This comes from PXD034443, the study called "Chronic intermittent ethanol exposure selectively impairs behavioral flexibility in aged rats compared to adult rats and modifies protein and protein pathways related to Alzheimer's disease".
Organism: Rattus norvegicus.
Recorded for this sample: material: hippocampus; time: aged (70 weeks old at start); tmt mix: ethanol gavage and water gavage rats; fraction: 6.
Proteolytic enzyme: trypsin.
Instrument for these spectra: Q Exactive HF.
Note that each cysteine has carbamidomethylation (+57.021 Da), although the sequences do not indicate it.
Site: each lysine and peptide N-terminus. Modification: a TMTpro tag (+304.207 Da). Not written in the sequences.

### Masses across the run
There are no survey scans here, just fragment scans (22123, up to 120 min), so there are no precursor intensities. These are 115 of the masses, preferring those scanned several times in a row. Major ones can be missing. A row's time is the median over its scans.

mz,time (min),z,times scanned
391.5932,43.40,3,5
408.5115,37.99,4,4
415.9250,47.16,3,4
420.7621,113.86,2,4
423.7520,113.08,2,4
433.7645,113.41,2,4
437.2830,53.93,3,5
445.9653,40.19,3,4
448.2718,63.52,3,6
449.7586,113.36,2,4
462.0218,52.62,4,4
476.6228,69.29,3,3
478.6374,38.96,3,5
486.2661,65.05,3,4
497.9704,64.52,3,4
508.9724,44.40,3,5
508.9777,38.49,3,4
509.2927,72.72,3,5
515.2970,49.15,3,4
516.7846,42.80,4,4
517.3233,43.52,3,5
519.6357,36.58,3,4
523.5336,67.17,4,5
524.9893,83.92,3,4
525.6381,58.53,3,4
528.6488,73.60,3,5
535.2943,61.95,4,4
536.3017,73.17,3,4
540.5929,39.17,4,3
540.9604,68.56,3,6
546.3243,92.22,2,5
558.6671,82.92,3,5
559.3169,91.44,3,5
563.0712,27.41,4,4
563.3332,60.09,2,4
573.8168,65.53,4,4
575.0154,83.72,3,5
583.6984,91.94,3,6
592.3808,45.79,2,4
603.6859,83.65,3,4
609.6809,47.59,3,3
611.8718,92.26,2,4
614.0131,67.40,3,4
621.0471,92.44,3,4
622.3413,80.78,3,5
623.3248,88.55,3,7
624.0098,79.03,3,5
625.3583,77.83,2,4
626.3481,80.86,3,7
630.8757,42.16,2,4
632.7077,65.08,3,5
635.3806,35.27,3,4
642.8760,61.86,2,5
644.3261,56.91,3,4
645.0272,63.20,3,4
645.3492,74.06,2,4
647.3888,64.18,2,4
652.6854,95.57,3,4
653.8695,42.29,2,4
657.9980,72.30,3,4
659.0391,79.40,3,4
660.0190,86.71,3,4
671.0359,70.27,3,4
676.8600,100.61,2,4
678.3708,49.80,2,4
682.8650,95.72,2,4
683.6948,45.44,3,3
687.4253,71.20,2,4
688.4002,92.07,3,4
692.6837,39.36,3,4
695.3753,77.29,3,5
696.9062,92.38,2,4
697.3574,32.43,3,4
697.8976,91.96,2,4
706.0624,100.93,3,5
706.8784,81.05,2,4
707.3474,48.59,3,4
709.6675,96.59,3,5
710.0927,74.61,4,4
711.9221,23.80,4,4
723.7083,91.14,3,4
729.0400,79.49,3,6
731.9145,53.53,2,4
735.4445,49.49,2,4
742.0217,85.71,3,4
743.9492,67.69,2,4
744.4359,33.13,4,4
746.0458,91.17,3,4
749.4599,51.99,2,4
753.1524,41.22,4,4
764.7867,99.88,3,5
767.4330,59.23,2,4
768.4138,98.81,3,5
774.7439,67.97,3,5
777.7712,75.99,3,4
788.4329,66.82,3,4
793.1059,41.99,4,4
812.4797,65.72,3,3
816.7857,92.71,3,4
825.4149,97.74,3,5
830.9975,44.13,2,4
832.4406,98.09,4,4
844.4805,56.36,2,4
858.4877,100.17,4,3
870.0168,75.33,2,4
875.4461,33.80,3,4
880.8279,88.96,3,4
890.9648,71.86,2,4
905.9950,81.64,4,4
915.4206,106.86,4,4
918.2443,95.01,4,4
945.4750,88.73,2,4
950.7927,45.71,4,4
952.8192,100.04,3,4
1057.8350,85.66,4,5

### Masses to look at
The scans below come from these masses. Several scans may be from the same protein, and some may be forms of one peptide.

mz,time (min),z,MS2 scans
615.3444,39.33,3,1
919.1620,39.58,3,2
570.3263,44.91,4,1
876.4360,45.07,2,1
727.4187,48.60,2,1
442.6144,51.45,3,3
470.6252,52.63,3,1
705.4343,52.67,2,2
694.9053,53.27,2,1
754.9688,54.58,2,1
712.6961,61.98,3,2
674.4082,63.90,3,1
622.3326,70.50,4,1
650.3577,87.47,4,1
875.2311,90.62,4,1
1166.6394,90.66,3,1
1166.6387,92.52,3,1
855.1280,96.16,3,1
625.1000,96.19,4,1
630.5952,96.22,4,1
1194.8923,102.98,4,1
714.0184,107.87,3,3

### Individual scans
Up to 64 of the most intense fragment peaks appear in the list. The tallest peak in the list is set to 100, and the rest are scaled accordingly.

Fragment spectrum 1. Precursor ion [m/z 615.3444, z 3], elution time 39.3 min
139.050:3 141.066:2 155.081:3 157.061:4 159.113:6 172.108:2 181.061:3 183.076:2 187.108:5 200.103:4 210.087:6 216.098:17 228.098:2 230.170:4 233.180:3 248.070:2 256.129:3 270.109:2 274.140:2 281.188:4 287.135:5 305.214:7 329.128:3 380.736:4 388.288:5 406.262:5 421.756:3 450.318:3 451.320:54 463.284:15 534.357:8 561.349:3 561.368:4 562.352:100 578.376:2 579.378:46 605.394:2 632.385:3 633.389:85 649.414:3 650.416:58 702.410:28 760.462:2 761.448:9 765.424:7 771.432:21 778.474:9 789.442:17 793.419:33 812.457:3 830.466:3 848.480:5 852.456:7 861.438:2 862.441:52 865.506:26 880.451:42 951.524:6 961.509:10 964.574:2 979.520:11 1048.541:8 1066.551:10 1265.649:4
Best candidate: TGVACSVSQAQK
P(correct): 0.99
Source protein: Large ribosomal subunit protein uL6 (Rpl9, P17077)
Assigned peaks: 451.32 (y(1)), 579.38 (y(2)), 650.42 (y(3)), 778.47 (y(4)), 865.51 (y(5)), 964.57 (y(6)), 406.26 (b(1)), 463.28 (b(2)), 562.35 (b(3)), 633.39 (b(4)), 793.42 (b(5)), 880.45 (b(6)), 979.52 (b(7)), 1066.55 (b(8)), 1265.65 (b(10)), 561.37 (y(2)-H2O), 760.46 (y(4)-H2O), 761.45 (y(4)-NH3), 848.48 (y(5)-NH3), 862.44 (b(6)-H2O), 961.51 (b(7)-H2O), 1048.54 (b(8)-H2O), 534.36 (a(3)), 605.39 (a(4)), 765.42 (a(5)), 852.46 (a(6)), 951.52 (a(7)), 159.11 (SV-CO internal), 172.11 (QA-CO internal), 187.11 (SV internal), 200.10 (QA internal), 216.10 (SQ internal), 248.07 (CS internal), 256.13 (SVS-H2O internal), 274.14 (SVS internal), 287.14 (SQA internal), 305.21 (tag ion)

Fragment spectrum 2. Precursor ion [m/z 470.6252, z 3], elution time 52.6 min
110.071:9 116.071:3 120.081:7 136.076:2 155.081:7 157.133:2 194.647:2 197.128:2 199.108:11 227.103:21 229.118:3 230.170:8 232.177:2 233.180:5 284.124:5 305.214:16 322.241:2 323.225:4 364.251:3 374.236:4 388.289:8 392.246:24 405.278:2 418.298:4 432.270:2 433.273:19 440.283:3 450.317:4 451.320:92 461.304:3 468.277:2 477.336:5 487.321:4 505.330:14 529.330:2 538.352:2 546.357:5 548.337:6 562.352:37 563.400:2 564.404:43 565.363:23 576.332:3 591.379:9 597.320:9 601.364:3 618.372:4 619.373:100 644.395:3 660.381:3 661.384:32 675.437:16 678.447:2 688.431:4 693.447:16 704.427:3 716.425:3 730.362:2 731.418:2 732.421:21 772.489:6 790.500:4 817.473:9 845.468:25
Best candidate: QLDAINK
P(correct): 0.60
Other possibilities: QLDALNK, probability 0.35
Mass alone cannot separate the I and L versions.
Source protein: Aldo-keto reductase family 1 member A1 (Akr1a1, P51635)
Assigned peaks (top candidate): 451.32 (y(1)), 565.36 (y(2)), 678.45 (y(3)), 433.27 (b(1)), 546.36 (b(2)), 661.38 (b(3)), 732.42 (b(4)), 548.34 (y(2)-NH3), 529.33 (b(2)-NH3), 405.28 (a(1)), 704.43 (a(4)), 305.21 (tag ion)
Likely interfering peptide: SIGGPELK, charge 3, m/z 470.29; its peaks: 505.33 (b(2)), 562.35 (b(3)), 564.40 (y(2)), 619.37 (b(4)), 693.45 (y(3)), 716.43 (b(5)), 790.50 (y(4)), 845.47 (b(6))

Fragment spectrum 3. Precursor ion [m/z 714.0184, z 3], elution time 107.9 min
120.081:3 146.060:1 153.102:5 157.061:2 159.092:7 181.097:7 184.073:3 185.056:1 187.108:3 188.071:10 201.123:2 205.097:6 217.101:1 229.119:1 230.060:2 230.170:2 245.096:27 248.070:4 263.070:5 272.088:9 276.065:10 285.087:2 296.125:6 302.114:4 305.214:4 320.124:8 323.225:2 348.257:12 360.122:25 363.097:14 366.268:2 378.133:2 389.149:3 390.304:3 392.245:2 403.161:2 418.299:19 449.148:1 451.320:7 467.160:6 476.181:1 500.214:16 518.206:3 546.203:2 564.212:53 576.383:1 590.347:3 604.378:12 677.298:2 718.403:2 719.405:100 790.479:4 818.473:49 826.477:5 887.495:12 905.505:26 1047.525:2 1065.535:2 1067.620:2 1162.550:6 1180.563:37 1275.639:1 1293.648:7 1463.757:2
Best candidate: LWDVSCDLLGLPM[+15.9949]DW
P(correct): 0.99
Source protein: RCG62303, isoform CRA_b (rCG_62303, A6HCG8)
Assigned peaks: 205.10 (y(1)), 320.12 (y(2)), 467.16 (y(3)), 564.21 (y(4)), 677.30 (y(5)), 418.30 (b(1)), 604.38 (b(2)), 719.41 (b(3)), 818.47 (b(4)), 905.51 (b(5)), 1065.54 (b(6)), 1180.56 (b(7)), 1293.65 (b(8)), 1463.76 (b(10)), 302.11 (y(2)-H2O), 403.16 (y(3)-CH4SO), 449.15 (y(3)-H2O), 500.21 (y(4)-CH4SO), 546.20 (y(4)-H2O), 887.50 (b(5)-H2O), 1047.53 (b(6)-H2O), 1162.55 (b(7)-H2O), 1275.64 (b(8)-H2O), 390.30 (a(1)), 576.38 (a(2)), 790.48 (a(4)), 187.11 (VS internal), 201.12 (DL-CO internal), 217.10 (PM[+15.9949]-CO internal), 229.12 (DL internal), 230.06 (SC-H2O internal), 245.10 (PM[+15.9949] internal), 248.07 (SC internal), 263.07 (M[+15.9949]D internal), 276.07 (CD internal), 360.12 (PM[+15.9949]D internal), 363.10 (SCD internal), 389.15 (CDL internal), 476.18 (SCDL internal), 159.09 (W immonium), 305.21 (tag ion)

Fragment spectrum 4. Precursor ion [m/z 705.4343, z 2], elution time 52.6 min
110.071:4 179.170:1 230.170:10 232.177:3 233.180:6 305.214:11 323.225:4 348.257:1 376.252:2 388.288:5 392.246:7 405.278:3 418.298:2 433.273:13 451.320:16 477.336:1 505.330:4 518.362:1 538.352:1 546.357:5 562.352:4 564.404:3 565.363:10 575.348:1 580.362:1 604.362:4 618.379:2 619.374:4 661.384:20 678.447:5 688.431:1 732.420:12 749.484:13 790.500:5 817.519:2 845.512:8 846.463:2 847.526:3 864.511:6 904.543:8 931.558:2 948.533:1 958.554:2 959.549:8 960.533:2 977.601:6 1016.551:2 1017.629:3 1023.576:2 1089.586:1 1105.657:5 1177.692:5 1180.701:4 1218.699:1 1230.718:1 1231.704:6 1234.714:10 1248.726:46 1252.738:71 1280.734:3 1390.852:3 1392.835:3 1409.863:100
Best candidate: QLDAINK
P(correct): 0.65
Other possibilities: QLDALNK, probability 0.35
Mass alone cannot separate the I and L versions.
Source protein: Aldo-keto reductase family 1 member A1 (Akr1a1, P51635)
Assigned peaks (top candidate): 451.32 (y(1)), 565.36 (y(2)), 678.45 (y(3)), 749.48 (y(4)), 864.51 (y(5)), 977.60 (y(6)), 433.27 (b(1)), 546.36 (b(2)), 661.38 (b(3)), 732.42 (b(4)), 845.51 (b(5)), 959.55 (b(6)), 405.28 (a(1)), 518.36 (a(2)), 931.56 (a(6)), 1409.86 (prec), 305.21 (tag ion)

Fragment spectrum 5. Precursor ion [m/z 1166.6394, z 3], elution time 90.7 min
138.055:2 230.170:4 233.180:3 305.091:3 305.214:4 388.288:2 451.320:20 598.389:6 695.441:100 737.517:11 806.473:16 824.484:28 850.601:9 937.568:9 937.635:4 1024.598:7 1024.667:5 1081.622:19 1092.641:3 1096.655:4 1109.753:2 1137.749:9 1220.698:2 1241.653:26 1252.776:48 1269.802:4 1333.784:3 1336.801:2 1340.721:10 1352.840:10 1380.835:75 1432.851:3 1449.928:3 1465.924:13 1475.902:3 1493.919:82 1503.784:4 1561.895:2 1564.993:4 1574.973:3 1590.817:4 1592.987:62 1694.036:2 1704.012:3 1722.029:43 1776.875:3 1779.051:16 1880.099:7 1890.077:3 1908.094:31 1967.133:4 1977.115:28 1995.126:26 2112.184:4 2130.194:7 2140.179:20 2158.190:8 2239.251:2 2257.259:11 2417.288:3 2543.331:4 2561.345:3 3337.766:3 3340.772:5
Best candidate: KISSLDQLVEGESYVCGSIEPFK
P(correct): 0.99
Source protein: Serine/threonine-protein kinase DCLK1 (Dclk1, A0A8I5ZWQ8)
Assigned peaks: 451.32 (y(1)), 598.39 (y(2)), 695.44 (y(3)), 824.48 (y(4)), 937.57 (y(5)), 1024.60 (y(6)), 1081.62 (y(7)), 1241.65 (y(8)), 1340.72 (y(9)), 1503.78 (y(10)), 1590.82 (y(11)), 1776.88 (y(13)), 737.52 (b(1)), 850.60 (b(2)), 937.64 (b(3)), 1024.67 (b(4)), 1137.75 (b(5)), 1252.78 (b(6)), 1380.84 (b(7)), 1493.92 (b(8)), 1592.99 (b(9)), 1722.03 (b(10)), 1779.05 (b(11)), 1908.09 (b(12)), 1995.13 (b(13)), 2158.19 (b(14)), 2257.26 (b(15)), 2417.29 (b(16)), 2561.35 (b(18)), 806.47 (y(4)-H2O), 1475.90 (b(8)-H2O), 1574.97 (b(9)-H2O), 1704.01 (b(10)-H2O), 1890.08 (b(12)-H2O), 1977.12 (b(13)-H2O), 2140.18 (b(14)-H2O), 2239.25 (b(15)-H2O), 2543.33 (b(18)-H2O), 1109.75 (a(5)), 1352.84 (a(7)), 1465.92 (a(8)), 1564.99 (a(9)), 1694.04 (a(10)), 1880.10 (a(12)), 1967.13 (a(13)), 2130.19 (a(14)), 305.09 (CGS internal), 305.21 (tag ion)

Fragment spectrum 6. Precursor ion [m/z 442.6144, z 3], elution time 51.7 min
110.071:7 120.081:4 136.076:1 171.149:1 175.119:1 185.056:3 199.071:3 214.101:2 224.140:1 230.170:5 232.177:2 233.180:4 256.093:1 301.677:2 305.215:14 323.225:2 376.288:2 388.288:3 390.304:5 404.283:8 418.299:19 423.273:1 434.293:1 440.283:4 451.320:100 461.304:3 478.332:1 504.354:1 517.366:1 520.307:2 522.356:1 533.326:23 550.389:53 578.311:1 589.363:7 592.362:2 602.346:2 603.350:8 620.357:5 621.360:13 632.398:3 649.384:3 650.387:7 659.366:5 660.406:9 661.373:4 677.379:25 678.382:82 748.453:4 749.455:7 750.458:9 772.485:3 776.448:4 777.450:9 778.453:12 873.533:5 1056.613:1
Best candidate: LDSGVVK
P(correct): 0.98
Source protein: Serine/threonine-protein kinase DCLK1 (Dclk1, A0A8I5ZWQ8)
Assigned peaks: 451.32 (y(1)), 550.39 (y(2)), 418.30 (b(1)), 533.33 (b(2)), 620.36 (b(3)), 677.38 (b(4)), 776.45 (b(5)), 434.29 (y(1)-NH3), 602.35 (b(3)-H2O), 659.37 (b(4)-H2O), 390.30 (a(1)), 592.36 (a(3)), 649.38 (a(4)), 748.45 (a(5)), 305.22 (tag ion)

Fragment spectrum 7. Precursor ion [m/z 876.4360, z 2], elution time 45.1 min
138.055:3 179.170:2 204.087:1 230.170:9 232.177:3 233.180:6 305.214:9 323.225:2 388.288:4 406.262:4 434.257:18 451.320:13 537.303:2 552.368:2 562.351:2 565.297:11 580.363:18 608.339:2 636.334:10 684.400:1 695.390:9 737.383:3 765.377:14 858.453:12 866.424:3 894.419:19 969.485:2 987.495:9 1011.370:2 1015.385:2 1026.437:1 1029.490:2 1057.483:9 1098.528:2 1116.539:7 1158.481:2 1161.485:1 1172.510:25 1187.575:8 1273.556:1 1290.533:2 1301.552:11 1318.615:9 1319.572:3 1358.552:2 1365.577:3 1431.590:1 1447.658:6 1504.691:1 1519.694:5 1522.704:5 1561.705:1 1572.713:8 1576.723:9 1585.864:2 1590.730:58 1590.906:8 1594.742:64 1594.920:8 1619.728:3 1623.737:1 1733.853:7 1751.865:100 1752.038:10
Best candidate: EMAEEYDEK
P(correct): 0.99
Source protein: Protein DPCD (Dpcd, Q6AYM4)
Assigned peaks: 451.32 (y(1)), 580.36 (y(2)), 695.39 (y(3)), 858.45 (y(4)), 987.50 (y(5)), 1116.54 (y(6)), 1187.58 (y(7)), 1318.62 (y(8)), 434.26 (b(1)), 565.30 (b(2)), 636.33 (b(3)), 765.38 (b(4)), 894.42 (b(5)), 1057.48 (b(6)), 1172.51 (b(7)), 1301.55 (b(8)), 562.35 (y(2)-H2O), 969.49 (y(5)-H2O), 1098.53 (y(6)-H2O), 406.26 (a(1)), 537.30 (a(2)), 608.34 (a(3)), 737.38 (a(4)), 866.42 (a(5)), 1029.49 (a(6)), 1273.56 (a(8)), 1751.87 (prec), 305.21 (tag ion)

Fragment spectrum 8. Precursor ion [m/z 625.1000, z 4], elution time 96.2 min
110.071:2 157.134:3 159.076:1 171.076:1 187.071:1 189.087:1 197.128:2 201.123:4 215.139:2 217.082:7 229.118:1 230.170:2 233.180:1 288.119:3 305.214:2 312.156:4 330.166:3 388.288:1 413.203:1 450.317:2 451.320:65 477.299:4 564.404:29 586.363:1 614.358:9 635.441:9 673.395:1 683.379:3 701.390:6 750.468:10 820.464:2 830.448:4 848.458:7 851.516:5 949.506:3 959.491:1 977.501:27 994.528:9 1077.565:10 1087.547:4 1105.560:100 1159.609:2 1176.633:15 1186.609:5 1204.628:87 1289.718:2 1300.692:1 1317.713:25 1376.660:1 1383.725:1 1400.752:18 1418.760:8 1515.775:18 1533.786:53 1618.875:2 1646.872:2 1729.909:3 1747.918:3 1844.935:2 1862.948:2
Best candidate: TAHSFEQVLTDITDAIK
P(correct): 0.99
Source protein: Serine/threonine-protein kinase DCLK1 (Dclk1, A0A8I5ZWQ8)
Assigned peaks: 451.32 (y(1)), 564.40 (y(2)), 635.44 (y(3)), 750.47 (y(4)), 851.52 (y(5)), 477.30 (b(2)), 614.36 (b(3)), 701.39 (b(4)), 848.46 (b(5)), 977.50 (b(6)), 1105.56 (b(7)), 1204.63 (b(8)), 1317.71 (b(9)), 1418.76 (b(10)), 1533.79 (b(11)), 1646.87 (b(12)), 1747.92 (b(13)), 1862.95 (b(14)), 683.38 (b(4)-H2O), 830.45 (b(5)-H2O), 959.49 (b(6)-H2O), 1087.55 (b(7)-H2O), 1186.61 (b(8)-H2O), 1300.69 (b(9)-NH3), 1400.75 (b(10)-H2O), 1515.78 (b(11)-H2O), 1729.91 (b(13)-H2O), 1844.94 (b(14)-H2O), 586.36 (a(3)), 673.40 (a(4)), 820.46 (a(5)), 949.51 (a(6)), 1077.57 (a(7)), 1176.63 (a(8)), 1289.72 (a(9)), 1618.88 (a(12)), 159.08 (DA-CO internal), 187.07 (DA internal), 189.09 (TD-CO internal), 197.13 (LT-H2O internal), 201.12 (DI-CO internal), 215.14 (LT internal), 217.08 (TD internal), 229.12 (DI internal), 288.12 (TDA internal), 312.16 (LTD-H2O internal), 330.17 (LTD internal), 110.07 (H immonium), 305.21 (tag ion)

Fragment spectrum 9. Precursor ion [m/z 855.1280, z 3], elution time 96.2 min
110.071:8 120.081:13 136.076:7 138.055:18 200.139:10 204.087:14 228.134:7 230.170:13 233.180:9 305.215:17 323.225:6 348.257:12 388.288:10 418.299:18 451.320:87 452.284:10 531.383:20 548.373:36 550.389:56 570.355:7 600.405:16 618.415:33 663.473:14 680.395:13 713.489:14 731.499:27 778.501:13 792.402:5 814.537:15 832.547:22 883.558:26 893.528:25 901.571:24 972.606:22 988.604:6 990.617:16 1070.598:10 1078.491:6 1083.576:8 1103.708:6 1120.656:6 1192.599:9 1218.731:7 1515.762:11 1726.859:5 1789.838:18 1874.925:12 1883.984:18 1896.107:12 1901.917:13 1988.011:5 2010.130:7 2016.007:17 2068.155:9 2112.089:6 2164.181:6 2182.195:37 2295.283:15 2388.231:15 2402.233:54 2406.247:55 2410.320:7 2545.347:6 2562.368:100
Best candidate: FLDGNELTLADCNLLPK with a sodium ion in place of a proton (+21.982 Da); the site is not settled
P(correct): 0.35
Source protein: Chloride intracellular channel protein 1 (Clic1, Q6MG61), if the peptide is right
Assigned peaks: 451.32 (y(1)), 548.37 (y(2)), 1883.98 (y(14)), 2112.09 (y(16)), 452.28 (b(1)), 680.40 (b(3)), 1515.76 (b(11)), 1789.84 (b(13)), 2016.01 (b(15)), 1988.01 (a(15)), 120.08 (F immonium), 305.22 (tag ion)

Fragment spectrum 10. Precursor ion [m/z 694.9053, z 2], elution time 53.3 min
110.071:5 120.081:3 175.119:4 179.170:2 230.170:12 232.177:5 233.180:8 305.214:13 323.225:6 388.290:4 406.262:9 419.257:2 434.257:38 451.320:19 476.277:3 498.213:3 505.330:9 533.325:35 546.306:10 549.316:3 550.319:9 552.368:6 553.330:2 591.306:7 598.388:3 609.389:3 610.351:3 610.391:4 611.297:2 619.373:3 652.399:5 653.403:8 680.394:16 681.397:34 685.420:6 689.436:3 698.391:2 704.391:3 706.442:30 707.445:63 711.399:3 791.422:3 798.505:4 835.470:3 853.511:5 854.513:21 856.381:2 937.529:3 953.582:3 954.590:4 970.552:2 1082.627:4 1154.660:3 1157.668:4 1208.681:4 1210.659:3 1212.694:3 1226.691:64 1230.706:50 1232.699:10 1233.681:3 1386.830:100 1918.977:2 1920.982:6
Best candidate: NGDLSFK
P(correct): 0.90
Source protein: Nuclear mitotic apparatus protein 1 (Numa1, F1LW91)
Assigned peaks: 451.32 (y(1)), 598.39 (y(2)), 685.42 (y(3)), 798.51 (y(4)), 970.55 (y(6)), 419.26 (b(1)), 476.28 (b(2)), 591.31 (b(3)), 704.39 (b(4)), 791.42 (b(5)), 120.08 (F immonium), 305.21 (tag ion)
Likely interfering peptide: EVFPGTK, charge 2, m/z 693.42; its peaks: 533.33 (b(2)), 552.37 (y(2)), 609.39 (y(3)), 680.39 (b(3)), 706.44 (y(4)), 853.51 (y(5))

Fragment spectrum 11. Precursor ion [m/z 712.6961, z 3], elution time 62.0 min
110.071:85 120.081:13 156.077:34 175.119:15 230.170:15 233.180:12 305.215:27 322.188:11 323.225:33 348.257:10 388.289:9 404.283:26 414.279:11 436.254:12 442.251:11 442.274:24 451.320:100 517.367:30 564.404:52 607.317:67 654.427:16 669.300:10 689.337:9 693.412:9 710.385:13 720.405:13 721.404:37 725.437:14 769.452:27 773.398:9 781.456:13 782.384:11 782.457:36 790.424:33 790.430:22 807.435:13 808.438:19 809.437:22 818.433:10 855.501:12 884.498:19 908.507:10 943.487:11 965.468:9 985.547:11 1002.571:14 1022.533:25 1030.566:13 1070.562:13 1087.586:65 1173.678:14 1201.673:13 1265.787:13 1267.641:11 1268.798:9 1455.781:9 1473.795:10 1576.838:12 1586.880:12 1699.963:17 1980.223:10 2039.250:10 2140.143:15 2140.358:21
Best candidate: MGNISVDSSCGCLK
P(correct): 0.99
Source protein: Family with sequence similarity 185, member A (Fam185a, A0A8I6A565)
Assigned peaks: 451.32 (y(1)), 564.40 (y(2)), 781.46 (y(4)), 436.25 (b(1)), 607.32 (b(3)), 720.41 (b(4)), 807.44 (b(5)), 305.22 (tag ion)

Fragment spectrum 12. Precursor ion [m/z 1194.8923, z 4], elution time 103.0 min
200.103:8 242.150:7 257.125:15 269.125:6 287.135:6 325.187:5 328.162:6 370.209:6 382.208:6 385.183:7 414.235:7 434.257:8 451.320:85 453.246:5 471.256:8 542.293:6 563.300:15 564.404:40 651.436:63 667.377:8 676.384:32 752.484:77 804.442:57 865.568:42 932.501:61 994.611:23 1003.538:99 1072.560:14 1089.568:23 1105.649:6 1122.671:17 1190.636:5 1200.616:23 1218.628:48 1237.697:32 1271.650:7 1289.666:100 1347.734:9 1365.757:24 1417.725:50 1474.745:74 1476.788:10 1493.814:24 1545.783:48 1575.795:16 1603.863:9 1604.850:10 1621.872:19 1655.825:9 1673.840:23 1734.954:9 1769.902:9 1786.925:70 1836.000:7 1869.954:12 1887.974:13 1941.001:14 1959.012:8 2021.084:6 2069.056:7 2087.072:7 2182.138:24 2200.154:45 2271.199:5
Best candidate: EELQQASQAQGAQLTAQLASLTALNATLQQQDQELTSLK
P(correct): 0.99
Source protein: Nuclear mitotic apparatus protein 1 (Numa1, F1LW91)
Assigned peaks: 451.32 (y(1)), 564.40 (y(2)), 651.44 (y(3)), 752.48 (y(4)), 865.57 (y(5)), 994.61 (y(6)), 1122.67 (y(7)), 1237.70 (y(8)), 1365.76 (y(9)), 1493.81 (y(10)), 1621.87 (y(11)), 1734.95 (y(12)), 1836.00 (y(13)), 2021.08 (y(15)), 434.26 (b(1)), 563.30 (b(2)), 676.38 (b(3)), 804.44 (b(4)), 932.50 (b(5)), 1003.54 (b(6)), 1218.63 (b(8)), 1289.67 (b(9)), 1417.73 (b(10)), 1474.75 (b(11)), 1545.78 (b(12)), 1673.84 (b(13)), 1786.93 (b(14)), 1887.97 (b(15)), 1959.01 (b(16)), 2087.07 (b(17)), 2200.15 (b(18)), 2271.20 (b(19)), 1105.65 (y(7)-NH3), 1347.73 (y(9)-H2O), 1476.79 (y(10)-NH3), 1603.86 (y(11)-H2O), 1604.85 (y(11)-NH3), 1072.56 (b(7)-H2O), 1200.62 (b(8)-H2O), 1271.65 (b(9)-H2O), 1655.83 (b(13)-H2O), 1769.90 (b(14)-NH3), 1869.95 (b(15)-H2O), 1941.00 (b(16)-H2O), 2069.06 (b(17)-H2O), 2182.14 (b(18)-H2O), 1190.64 (prec-NH3++++), 200.10 (QA internal), 242.15 (LQ internal), 257.13 (QQ internal), 269.13 (QAS-H2O internal), 287.14 (QAS internal), 328.16 (QQA internal), 370.21 (LQQ internal), 385.18 (QQQ internal), 414.24 (AQLT internal), 471.26 (TLQQ internal)

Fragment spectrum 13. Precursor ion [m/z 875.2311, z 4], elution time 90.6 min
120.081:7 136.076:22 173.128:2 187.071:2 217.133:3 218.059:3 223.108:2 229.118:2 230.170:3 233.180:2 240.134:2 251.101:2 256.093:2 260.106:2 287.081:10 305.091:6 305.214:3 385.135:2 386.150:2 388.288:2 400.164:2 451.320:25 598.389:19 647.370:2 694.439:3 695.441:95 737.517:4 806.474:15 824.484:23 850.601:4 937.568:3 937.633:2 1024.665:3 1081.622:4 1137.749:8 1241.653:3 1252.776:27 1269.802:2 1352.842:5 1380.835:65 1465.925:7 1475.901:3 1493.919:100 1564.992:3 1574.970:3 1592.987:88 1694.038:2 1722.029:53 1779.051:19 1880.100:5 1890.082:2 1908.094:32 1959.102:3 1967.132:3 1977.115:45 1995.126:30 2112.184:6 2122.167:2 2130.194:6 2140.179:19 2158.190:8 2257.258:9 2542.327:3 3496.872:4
Same neutral mass as scan 5, at another charge and at about the same time. Recurring here: scan 5's b(15), y(1), y(2), y(3), y(4), y(5), y(7) and y(8).
Best candidate: KISSLDQLVEGESYVCGSIEPFK
P(correct): 0.99
Source protein: Serine/threonine-protein kinase DCLK1 (Dclk1, A0A8I5ZWQ8)
Assigned peaks: 451.32 (y(1)), 598.39 (y(2)), 695.44 (y(3)), 824.48 (y(4)), 937.57 (y(5)), 1081.62 (y(7)), 1241.65 (y(8)), 737.52 (b(1)), 850.60 (b(2)), 937.63 (b(3)), 1024.67 (b(4)), 1137.75 (b(5)), 1252.78 (b(6)), 1380.84 (b(7)), 1493.92 (b(8)), 1592.99 (b(9)), 1722.03 (b(10)), 1779.05 (b(11)), 1908.09 (b(12)), 1995.13 (b(13)), 2158.19 (b(14)), 2257.26 (b(15)), 806.47 (y(4)-H2O), 1475.90 (b(8)-H2O), 1574.97 (b(9)-H2O), 1890.08 (b(12)-H2O), 1977.12 (b(13)-H2O), 2140.18 (b(14)-H2O), 1352.84 (a(7)), 1465.93 (a(8)), 1564.99 (a(9)), 1694.04 (a(10)), 1880.10 (a(12)), 1967.13 (a(13)), 2130.19 (a(14)), 187.07 (EG internal), 218.06 (CG internal), 223.11 (SY-CO internal), 229.12 (LD internal), 251.10 (SY internal), 260.11 (VC internal), 287.08 (CGS-H2O internal), 305.09 (CGS internal), 120.08 (F immonium), 136.08 (Y immonium), 305.21 (tag ion)

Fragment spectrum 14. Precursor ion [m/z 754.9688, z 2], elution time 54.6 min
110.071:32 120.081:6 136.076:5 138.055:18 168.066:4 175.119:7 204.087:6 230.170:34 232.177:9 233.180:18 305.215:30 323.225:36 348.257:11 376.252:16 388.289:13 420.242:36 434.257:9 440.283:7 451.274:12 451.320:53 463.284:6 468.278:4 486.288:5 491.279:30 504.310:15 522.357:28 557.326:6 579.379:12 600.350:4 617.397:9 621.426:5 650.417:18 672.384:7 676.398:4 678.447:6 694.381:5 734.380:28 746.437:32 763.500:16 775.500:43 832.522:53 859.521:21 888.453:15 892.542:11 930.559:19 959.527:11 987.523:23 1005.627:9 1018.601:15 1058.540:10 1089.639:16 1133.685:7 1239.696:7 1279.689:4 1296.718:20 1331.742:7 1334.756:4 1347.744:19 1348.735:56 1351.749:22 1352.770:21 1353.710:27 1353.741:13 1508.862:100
Best candidate: AQLELAQK
P(correct): 0.99
Source protein: E3 ubiquitin protein ligase (Rnf20, D3ZYQ9)
Assigned peaks: 451.32 (y(1)), 579.38 (y(2)), 650.42 (y(3)), 763.50 (y(4)), 892.54 (y(5)), 1005.63 (y(6)), 1133.69 (y(7)), 376.25 (b(1)), 504.31 (b(2)), 617.40 (b(3)), 746.44 (b(4)), 859.52 (b(5)), 930.56 (b(6)), 348.26 (a(1)), 305.22 (tag ion)
Likely interfering peptide: DAWGPGVAK, charge 2, m/z 754.94; its peaks: 491.28 (b(2)), 522.36 (y(2)), 621.43 (y(3)), 678.45 (y(4)), 734.38 (b(4)), 775.50 (y(5)), 832.52 (y(6)), 888.45 (b(6)), 987.52 (b(7)), 1018.60 (y(7)), 1089.64 (y(8))

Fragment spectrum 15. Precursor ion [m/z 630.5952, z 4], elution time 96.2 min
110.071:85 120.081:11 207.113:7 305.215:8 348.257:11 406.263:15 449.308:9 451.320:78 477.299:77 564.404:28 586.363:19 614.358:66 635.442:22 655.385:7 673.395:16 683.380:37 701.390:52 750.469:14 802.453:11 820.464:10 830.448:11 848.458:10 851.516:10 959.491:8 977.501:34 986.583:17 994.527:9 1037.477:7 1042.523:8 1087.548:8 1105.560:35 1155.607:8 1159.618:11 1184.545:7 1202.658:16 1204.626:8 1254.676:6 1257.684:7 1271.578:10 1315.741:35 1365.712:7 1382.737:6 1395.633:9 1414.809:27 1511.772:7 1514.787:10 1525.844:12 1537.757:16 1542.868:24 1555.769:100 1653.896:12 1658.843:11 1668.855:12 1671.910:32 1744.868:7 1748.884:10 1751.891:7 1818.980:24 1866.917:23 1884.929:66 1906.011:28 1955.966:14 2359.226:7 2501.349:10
Relative to scan 8, the neutral mass is about 21.98 Da heavier. The peaks in common include scan 8's b(6), b(7), b(8), y(1), y(2), y(3), y(4) and y(5). Shifted by that mass: scan 8's b(11) to 1555.77, b(12) to 1668.86, b(14) to 1884.93.
Best candidate: TAHSFEQVLTDITDAIK, carrying a sodium ion in place of a proton (+21.982 Da) at an undetermined site
P(correct): 0.90
Source protein: Serine/threonine-protein kinase DCLK1 (Dclk1, A0A8I5ZWQ8)
Assigned peaks: 451.32 (y(1)), 564.40 (y(2)), 635.44 (y(3)), 750.47 (y(4)), 851.52 (y(5)), 1202.66 (y(8)), 1315.74 (y(9)), 1414.81 (y(10)), 1542.87 (y(11)), 1671.91 (y(12)), 1818.98 (y(13)), 1906.01 (y(14)), 406.26 (b(1)), 477.30 (b(2)), 614.36 (b(3)), 701.39 (b(4)), 848.46 (b(5)), 977.50 (b(6)), 1105.56 (b(7)), 1204.63 (b(8)), 1555.77 (b(11)), 1668.86 (b(12)), 1884.93 (b(14)), 1955.97 (b(15)), 1525.84 (y(11)-NH3), 1653.90 (y(12)-H2O), 683.38 (b(4)-H2O), 830.45 (b(5)-H2O), 959.49 (b(6)-H2O), 1087.55 (b(7)-H2O), 1537.76 (b(11)-H2O), 1751.89 (b(13)-H2O), 1866.92 (b(14)-H2O), 449.31 (a(2)), 586.36 (a(3)), 673.40 (a(4)), 820.46 (a(5)), 110.07 (H immonium), 120.08 (F immonium), 305.22 (tag ion)

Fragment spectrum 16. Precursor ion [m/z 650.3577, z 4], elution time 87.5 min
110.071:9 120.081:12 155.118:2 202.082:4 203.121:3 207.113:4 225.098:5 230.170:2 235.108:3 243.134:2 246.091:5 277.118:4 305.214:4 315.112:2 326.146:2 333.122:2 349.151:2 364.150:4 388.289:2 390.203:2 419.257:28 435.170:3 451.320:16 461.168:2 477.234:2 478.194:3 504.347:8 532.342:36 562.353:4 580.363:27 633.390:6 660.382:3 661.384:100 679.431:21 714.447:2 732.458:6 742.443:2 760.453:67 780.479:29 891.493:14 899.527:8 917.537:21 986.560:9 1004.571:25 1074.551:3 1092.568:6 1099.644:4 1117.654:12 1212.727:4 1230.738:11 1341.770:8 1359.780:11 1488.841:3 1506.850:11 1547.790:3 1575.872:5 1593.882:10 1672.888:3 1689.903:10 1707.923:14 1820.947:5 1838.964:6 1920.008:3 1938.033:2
Best candidate: NIEVMNSFELLSHTVEK
P(correct): 0.99
Source protein: COP9 signalosome complex subunit 6 (Cops6, A0ABK0L7E1)
Assigned peaks: 451.32 (y(1)), 580.36 (y(2)), 679.43 (y(3)), 780.48 (y(4)), 917.54 (y(5)), 1004.57 (y(6)), 1117.65 (y(7)), 1230.74 (y(8)), 1359.78 (y(9)), 1506.85 (y(10)), 1593.88 (y(11)), 1707.92 (y(12)), 1838.96 (y(13)), 1938.03 (y(14)), 419.26 (b(1)), 532.34 (b(2)), 661.38 (b(3)), 760.45 (b(4)), 891.49 (b(5)), 1092.57 (b(7)), 1074.55 (b(16)++), 562.35 (y(2)-H2O), 899.53 (y(5)-H2O), 986.56 (y(6)-H2O), 1099.64 (y(7)-H2O), 1212.73 (y(8)-H2O), 1341.77 (y(9)-H2O), 1488.84 (y(10)-H2O), 1575.87 (y(11)-H2O), 1689.90 (y(12)-H2O), 1820.95 (y(13)-H2O), 742.44 (b(4)-H2O), 504.35 (a(2)), 633.39 (a(3)), 732.46 (a(4)), 202.08 (NS internal), 207.11 (SF-CO internal), 225.10 (SH internal), 235.11 (SF internal), 243.13 (IE internal), 246.09 (MN internal), 277.12 (FE internal), 315.11 (MNS-H2O internal), 326.15 (SHT internal), 333.12 (MNS internal), 349.15 (NSF internal), 364.15 (SFE internal), 390.20 (FEL internal), 477.23 (SFEL internal), 478.19 (NSFE internal), 110.07 (H immonium), 120.08 (F immonium), 305.21 (tag ion)

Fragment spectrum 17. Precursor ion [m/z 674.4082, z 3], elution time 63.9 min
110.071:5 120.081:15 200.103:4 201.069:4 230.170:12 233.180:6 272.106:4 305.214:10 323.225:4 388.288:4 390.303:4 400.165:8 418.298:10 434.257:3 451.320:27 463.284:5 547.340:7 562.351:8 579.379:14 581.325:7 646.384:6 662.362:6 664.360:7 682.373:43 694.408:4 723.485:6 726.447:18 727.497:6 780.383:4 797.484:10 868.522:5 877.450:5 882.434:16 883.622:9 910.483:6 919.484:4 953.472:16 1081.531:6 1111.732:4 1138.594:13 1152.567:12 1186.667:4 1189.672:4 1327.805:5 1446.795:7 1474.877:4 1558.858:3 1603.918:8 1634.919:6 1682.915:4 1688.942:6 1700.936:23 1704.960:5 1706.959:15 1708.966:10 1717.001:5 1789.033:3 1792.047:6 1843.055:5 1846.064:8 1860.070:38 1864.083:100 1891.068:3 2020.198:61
Best candidate: IEFSELDKK
P(correct): 0.99
Source protein: Phosphomannomutase (Pmm1, A6HT35)
Assigned peaks: 451.32 (y(1)), 883.62 (y(2)), 1111.73 (y(4)), 1327.81 (y(6)), 1474.88 (y(7)), 1603.92 (y(8)), 418.30 (b(1)), 547.34 (b(2)), 694.41 (b(3)), 910.48 (b(5)), 1138.59 (b(7)), 390.30 (a(1)), 120.08 (F immonium), 305.21 (tag ion)

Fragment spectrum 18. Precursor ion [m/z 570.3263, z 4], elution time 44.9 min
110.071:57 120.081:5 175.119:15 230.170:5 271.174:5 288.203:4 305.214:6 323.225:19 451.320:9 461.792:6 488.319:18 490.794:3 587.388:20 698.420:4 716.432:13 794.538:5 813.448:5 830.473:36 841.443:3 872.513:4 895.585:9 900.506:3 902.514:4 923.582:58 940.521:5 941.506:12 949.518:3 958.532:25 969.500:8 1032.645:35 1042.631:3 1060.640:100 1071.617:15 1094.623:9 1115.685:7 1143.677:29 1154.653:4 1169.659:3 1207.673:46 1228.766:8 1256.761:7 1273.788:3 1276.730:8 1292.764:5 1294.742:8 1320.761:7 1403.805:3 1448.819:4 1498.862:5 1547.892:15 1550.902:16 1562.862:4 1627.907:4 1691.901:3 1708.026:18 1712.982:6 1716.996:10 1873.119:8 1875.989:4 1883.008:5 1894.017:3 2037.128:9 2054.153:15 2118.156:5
Best candidate: GKEHM[+15.9949]IQNEVSILR
P(correct): 0.99
Source protein: Serine/threonine-protein kinase DCLK1 (Dclk1, A0A8I5ZWQ8)
Assigned peaks: 175.12 (y(1)), 288.20 (y(2)), 488.32 (y(4)), 587.39 (y(5)), 716.43 (y(6)), 830.47 (y(7)), 958.53 (y(8)), 1071.62 (y(9)), 794.54 (b(2)), 923.58 (b(3)), 1060.64 (b(4)), 1207.67 (b(5)), 1320.76 (b(6)), 1448.82 (b(7)), 1562.86 (b(8)), 1691.90 (b(9)), 271.17 (y(2)-NH3), 698.42 (y(6)-H2O), 813.45 (y(7)-NH3), 940.52 (y(8)-H2O), 941.51 (y(8)-NH3), 1154.65 (y(10)-CH4SO), 1042.63 (b(4)-H2O), 1143.68 (b(5)-CH4SO), 1256.76 (b(6)-CH4SO), 1498.86 (b(8)-CH4SO), 1627.91 (b(9)-CH4SO), 895.59 (a(3)), 1032.65 (a(4)), 1292.76 (a(6)), 110.07 (H immonium), 305.21 (tag ion)

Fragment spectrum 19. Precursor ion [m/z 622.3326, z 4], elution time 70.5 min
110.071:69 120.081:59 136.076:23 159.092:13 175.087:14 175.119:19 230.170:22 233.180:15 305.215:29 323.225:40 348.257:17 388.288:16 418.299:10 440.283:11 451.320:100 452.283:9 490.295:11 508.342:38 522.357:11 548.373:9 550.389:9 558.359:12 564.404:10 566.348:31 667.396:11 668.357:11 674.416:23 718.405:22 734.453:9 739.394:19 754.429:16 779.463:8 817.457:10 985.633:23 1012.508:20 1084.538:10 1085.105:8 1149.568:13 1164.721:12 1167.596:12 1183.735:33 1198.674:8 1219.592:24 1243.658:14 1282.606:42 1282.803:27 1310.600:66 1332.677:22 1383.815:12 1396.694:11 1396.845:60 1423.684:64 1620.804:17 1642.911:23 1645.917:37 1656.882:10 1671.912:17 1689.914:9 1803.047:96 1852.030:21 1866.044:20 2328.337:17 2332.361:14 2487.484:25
Best candidate: EAYALCHCLPVLSTDK at M+1
P(correct): 0.99
Source protein: COP9 signalosome complex subunit 6 (Cops6, A0ABK0L7E1)
Assigned peaks: 451.32 (y(1)), 566.35 (y(2)), 667.40 (y(3)), 754.43 (y(4)), 668.36 (b(3)), 739.39 (b(4)), 1012.51 (b(6)), 1149.57 (b(7)), 110.07 (H immonium), 136.08 (Y immonium), 305.22 (tag ion)

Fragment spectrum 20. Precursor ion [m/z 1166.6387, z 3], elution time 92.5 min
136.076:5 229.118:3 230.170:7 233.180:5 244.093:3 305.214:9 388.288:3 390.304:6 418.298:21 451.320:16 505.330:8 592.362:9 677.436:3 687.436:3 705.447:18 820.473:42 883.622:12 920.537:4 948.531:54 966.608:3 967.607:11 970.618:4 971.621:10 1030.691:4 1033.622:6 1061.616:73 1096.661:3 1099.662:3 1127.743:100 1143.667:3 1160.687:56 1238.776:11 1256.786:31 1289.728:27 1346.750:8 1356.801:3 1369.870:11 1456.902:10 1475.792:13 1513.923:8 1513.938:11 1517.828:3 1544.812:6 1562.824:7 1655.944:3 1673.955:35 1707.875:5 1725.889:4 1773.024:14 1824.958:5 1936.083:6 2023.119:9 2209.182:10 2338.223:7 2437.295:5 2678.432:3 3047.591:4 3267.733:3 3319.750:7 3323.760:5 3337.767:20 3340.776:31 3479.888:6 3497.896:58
Best candidate: ISSLDQLVEGESYVCGSIEPFKK
P(correct): 0.99
Source protein: Serine/threonine-protein kinase DCLK1 (Dclk1, A0A8I5ZWQ8)
Assigned peaks: 451.32 (y(1)), 883.62 (y(2)), 1030.69 (y(3)), 1127.74 (y(4)), 1256.79 (y(5)), 1369.87 (y(6)), 1456.90 (y(7)), 1513.92 (y(8)), 1673.96 (y(9)), 1773.02 (y(10)), 1936.08 (y(11)), 2023.12 (y(12)), 2209.18 (y(14)), 2338.22 (y(15)), 2437.30 (y(16)), 2678.43 (y(18)), 418.30 (b(1)), 505.33 (b(2)), 592.36 (b(3)), 705.45 (b(4)), 820.47 (b(5)), 948.53 (b(6)), 1061.62 (b(7)), 1160.69 (b(8)), 1289.73 (b(9)), 1346.75 (b(10)), 1475.79 (b(11)), 1562.82 (b(12)), 1725.89 (b(13)), 1824.96 (b(14)), 3047.59 (b(22)), 1238.78 (y(5)-H2O), 1655.94 (y(9)-H2O), 687.44 (b(4)-H2O), 1143.67 (b(8)-NH3), 1544.81 (b(12)-H2O), 1707.88 (b(13)-H2O), 390.30 (a(1)), 920.54 (a(6)), 1033.62 (a(7)), 3497.90 (prec), 229.12 (LD internal), 244.09 (DQ internal), 677.44 (PFK internal), 136.08 (Y immonium), 305.21 (tag ion)

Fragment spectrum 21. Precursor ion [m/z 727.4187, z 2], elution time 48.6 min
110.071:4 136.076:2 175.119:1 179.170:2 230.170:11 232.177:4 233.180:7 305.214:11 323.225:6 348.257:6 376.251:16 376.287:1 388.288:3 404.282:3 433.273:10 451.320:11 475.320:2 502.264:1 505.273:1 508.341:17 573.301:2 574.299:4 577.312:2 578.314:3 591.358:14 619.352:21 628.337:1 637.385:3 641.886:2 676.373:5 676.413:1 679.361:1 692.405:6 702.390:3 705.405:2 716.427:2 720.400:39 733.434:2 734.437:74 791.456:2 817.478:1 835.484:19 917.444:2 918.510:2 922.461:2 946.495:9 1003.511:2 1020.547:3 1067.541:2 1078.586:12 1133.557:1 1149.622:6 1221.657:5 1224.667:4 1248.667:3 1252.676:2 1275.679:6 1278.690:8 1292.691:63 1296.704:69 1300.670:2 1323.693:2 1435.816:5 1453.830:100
Best candidate: AGWTPEGK
P(correct): 0.99
Source protein: dipeptidyl-peptidase IV (Dpp8, A6J5D8)
Assigned peaks: 451.32 (y(1)), 508.34 (y(2)), 637.39 (y(3)), 734.44 (y(4)), 835.48 (y(5)), 1078.59 (y(7)), 376.25 (b(1)), 433.27 (b(2)), 619.35 (b(3)), 720.40 (b(4)), 946.50 (b(6)), 1003.51 (b(7)), 716.43 (y(4)-H2O), 817.48 (y(5)-H2O), 702.39 (b(4)-H2O), 348.26 (a(1)), 591.36 (a(3)), 692.41 (a(4)), 1453.83 (prec), 305.21 (tag ion)

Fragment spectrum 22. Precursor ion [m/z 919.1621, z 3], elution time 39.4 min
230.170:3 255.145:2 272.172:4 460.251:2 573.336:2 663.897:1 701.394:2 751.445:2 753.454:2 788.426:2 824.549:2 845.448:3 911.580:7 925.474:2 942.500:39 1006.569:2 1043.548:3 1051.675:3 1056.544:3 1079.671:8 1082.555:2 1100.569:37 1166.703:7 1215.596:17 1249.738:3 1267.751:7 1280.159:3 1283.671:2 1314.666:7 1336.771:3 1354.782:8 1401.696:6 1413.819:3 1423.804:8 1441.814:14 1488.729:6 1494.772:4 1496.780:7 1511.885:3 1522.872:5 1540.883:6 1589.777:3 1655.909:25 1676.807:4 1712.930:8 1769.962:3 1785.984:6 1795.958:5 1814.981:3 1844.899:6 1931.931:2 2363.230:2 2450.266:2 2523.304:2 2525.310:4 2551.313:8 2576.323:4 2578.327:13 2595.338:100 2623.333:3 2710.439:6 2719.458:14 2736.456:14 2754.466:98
Best candidate: SKSPASTSSVN[+0.9840]GTPGSQLSTPR
P(correct): 0.99
Source protein: Serine/threonine-protein kinase DCLK1 (Dclk1, A0A8I5ZWQ8)
Assigned peaks: 272.17 (y(2)), 460.25 (y(4)), 573.34 (y(5)), 701.39 (y(6)), 788.43 (y(7)), 845.45 (y(8)), 942.50 (y(9)), 1043.55 (y(10)), 1100.57 (y(11)), 1215.60 (y(12)), 1314.67 (y(13)), 1401.70 (y(14)), 1488.73 (y(15)), 1589.78 (y(16)), 1676.81 (y(17)), 1844.90 (y(19)), 1931.93 (y(20)), 824.55 (b(2)), 911.58 (b(3)), 1079.67 (b(5)), 1166.70 (b(6)), 1267.75 (b(7)), 1354.78 (b(8)), 1441.81 (b(9)), 1540.88 (b(10)), 1655.91 (b(11)), 1712.93 (b(12)), 255.15 (y(2)-NH3), 925.47 (y(9)-NH3), 1082.56 (y(11)-H2O), 1249.74 (b(7)-H2O), 1336.77 (b(8)-H2O), 1423.80 (b(9)-H2O), 1522.87 (b(10)-H2O), 1795.96 (b(13)-H2O), 1051.68 (a(5)), 1413.82 (a(9))

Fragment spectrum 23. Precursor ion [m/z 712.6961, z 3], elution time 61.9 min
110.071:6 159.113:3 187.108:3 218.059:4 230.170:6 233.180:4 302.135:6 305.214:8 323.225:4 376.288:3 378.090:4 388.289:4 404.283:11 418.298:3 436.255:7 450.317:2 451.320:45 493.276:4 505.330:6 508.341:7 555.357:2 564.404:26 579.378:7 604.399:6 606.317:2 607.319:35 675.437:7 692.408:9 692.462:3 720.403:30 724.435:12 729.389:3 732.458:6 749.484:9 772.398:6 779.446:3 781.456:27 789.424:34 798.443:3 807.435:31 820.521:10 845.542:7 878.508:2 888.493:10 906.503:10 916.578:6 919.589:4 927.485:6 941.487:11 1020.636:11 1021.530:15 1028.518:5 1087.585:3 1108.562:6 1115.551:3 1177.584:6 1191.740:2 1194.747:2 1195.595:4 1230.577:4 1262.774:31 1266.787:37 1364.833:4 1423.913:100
The same precursor as scan 11 and at about the same time. Recurring here: scan 11's b(1), b(3), b(4), b(5), y(1), y(2) and y(4).
Best candidate: MGNISVDSSCGCLK
P(correct): 0.99
Source protein: Family with sequence similarity 185, member A (Fam185a, A0A8I6A565)
Assigned peaks: 451.32 (y(1)), 564.40 (y(2)), 724.44 (y(3)), 781.46 (y(4)), 941.49 (y(5)), 1028.52 (y(6)), 1115.55 (y(7)), 1230.58 (y(8)), 436.26 (b(1)), 493.28 (b(2)), 607.32 (b(3)), 720.40 (b(4)), 807.44 (b(5)), 906.50 (b(6)), 1021.53 (b(7)), 1108.56 (b(8)), 1195.60 (b(9)), 789.42 (b(5)-H2O), 888.49 (b(6)-H2O), 1177.58 (b(9)-H2O), 692.41 (a(4)), 878.51 (a(6)), 159.11 (SV-CO internal), 187.11 (SV internal), 218.06 (CG internal), 302.14 (SVD internal), 378.09 (CGC internal), 305.21 (tag ion)
Likely interfering peptide: VTVAGLAGK, charge 2, m/z 712.46; its peaks: 505.33 (b(2)), 508.34 (y(2)), 579.38 (y(3)), 604.40 (b(3)), 675.44 (b(4)), 692.46 (y(4)), 732.46 (b(5)), 749.48 (y(5)), 820.52 (y(6)), 845.54 (b(6)), 916.58 (b(7)), 919.59 (y(7)), 1020.64 (y(8))

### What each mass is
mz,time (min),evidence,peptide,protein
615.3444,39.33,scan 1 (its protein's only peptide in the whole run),TGVACSVSQAQK,Rpl9 (rests on one peptide)
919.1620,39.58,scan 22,SKSPASTSSVN[+0.9840]GTPGSQLSTPR,Dclk1
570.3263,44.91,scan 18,GKEHM[+15.9949]IQNEVSILR,Dclk1
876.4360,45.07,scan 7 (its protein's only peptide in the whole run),EMAEEYDEK,Dpcd (rests on one peptide)
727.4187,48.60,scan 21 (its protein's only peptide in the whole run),AGWTPEGK,Dpp8 (rests on one peptide)
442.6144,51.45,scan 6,LDSGVVK,Dclk1
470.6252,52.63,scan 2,QLDAINK (I or L uncertain),Akr1a1
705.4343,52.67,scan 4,QLDAINK (I or L uncertain),Akr1a1
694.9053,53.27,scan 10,NGDLSFK,Numa1
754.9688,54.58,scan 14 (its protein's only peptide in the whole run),AQLELAQK,Rnf20 (rests on one peptide)
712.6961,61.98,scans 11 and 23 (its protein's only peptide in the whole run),MGNISVDSSCGCLK,Fam185a (rests on one peptide)
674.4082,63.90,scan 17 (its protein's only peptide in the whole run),IEFSELDKK,Pmm1 (rests on one peptide)
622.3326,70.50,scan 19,EAYALCHCLPVLSTDK at M+1,Cops6
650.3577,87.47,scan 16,NIEVMNSFELLSHTVEK,Cops6
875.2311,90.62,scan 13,KISSLDQLVEGESYVCGSIEPFK,Dclk1
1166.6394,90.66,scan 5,KISSLDQLVEGESYVCGSIEPFK,Dclk1
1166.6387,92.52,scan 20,ISSLDQLVEGESYVCGSIEPFKK,Dclk1
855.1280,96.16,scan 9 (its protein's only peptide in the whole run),"FLDGNELTLADCNLLPK, carrying a sodium ion in place of a proton (+21.982 Da) at an undetermined site (only a guess)","Clic1, if the peptide is right (rests on one peptide)"
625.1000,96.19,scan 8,TAHSFEQVLTDITDAIK,Dclk1
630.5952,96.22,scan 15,"TAHSFEQVLTDITDAIK and a sodium ion in place of a proton (+21.982 Da), position not fixed by the fragments",Dclk1
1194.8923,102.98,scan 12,EELQQASQAQGAQLTAQLASLTALNATLQQQDQELTSLK,Numa1
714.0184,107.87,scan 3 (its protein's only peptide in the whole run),LWDVSCDLLGLPM[+15.9949]DW,"RCG62303, isoform CRA_b (A6HCG8) (rests on one peptide)"

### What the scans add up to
- Scans 5, 6, 8, 13, 15, 18, 20 and 22: 6 peptides of Serine/threonine-protein kinase DCLK1 (Dclk1, A0A8I5ZWQ8). These scans cover residues 116-139, 209-232, 305-326 and 444-457 of its 756 residues.
- Scans 10 and 12: 2 peptides of Nuclear mitotic apparatus protein 1 (Numa1, F1LW91). These scans cover residues 318-324 and 481-519 of its 2106 residues.
- Scans 16 and 19: 2 peptides of COP9 signalosome complex subunit 6 (Cops6, A0ABK0L7E1). These scans cover residues 126-142 and 305-320 of its 373 residues.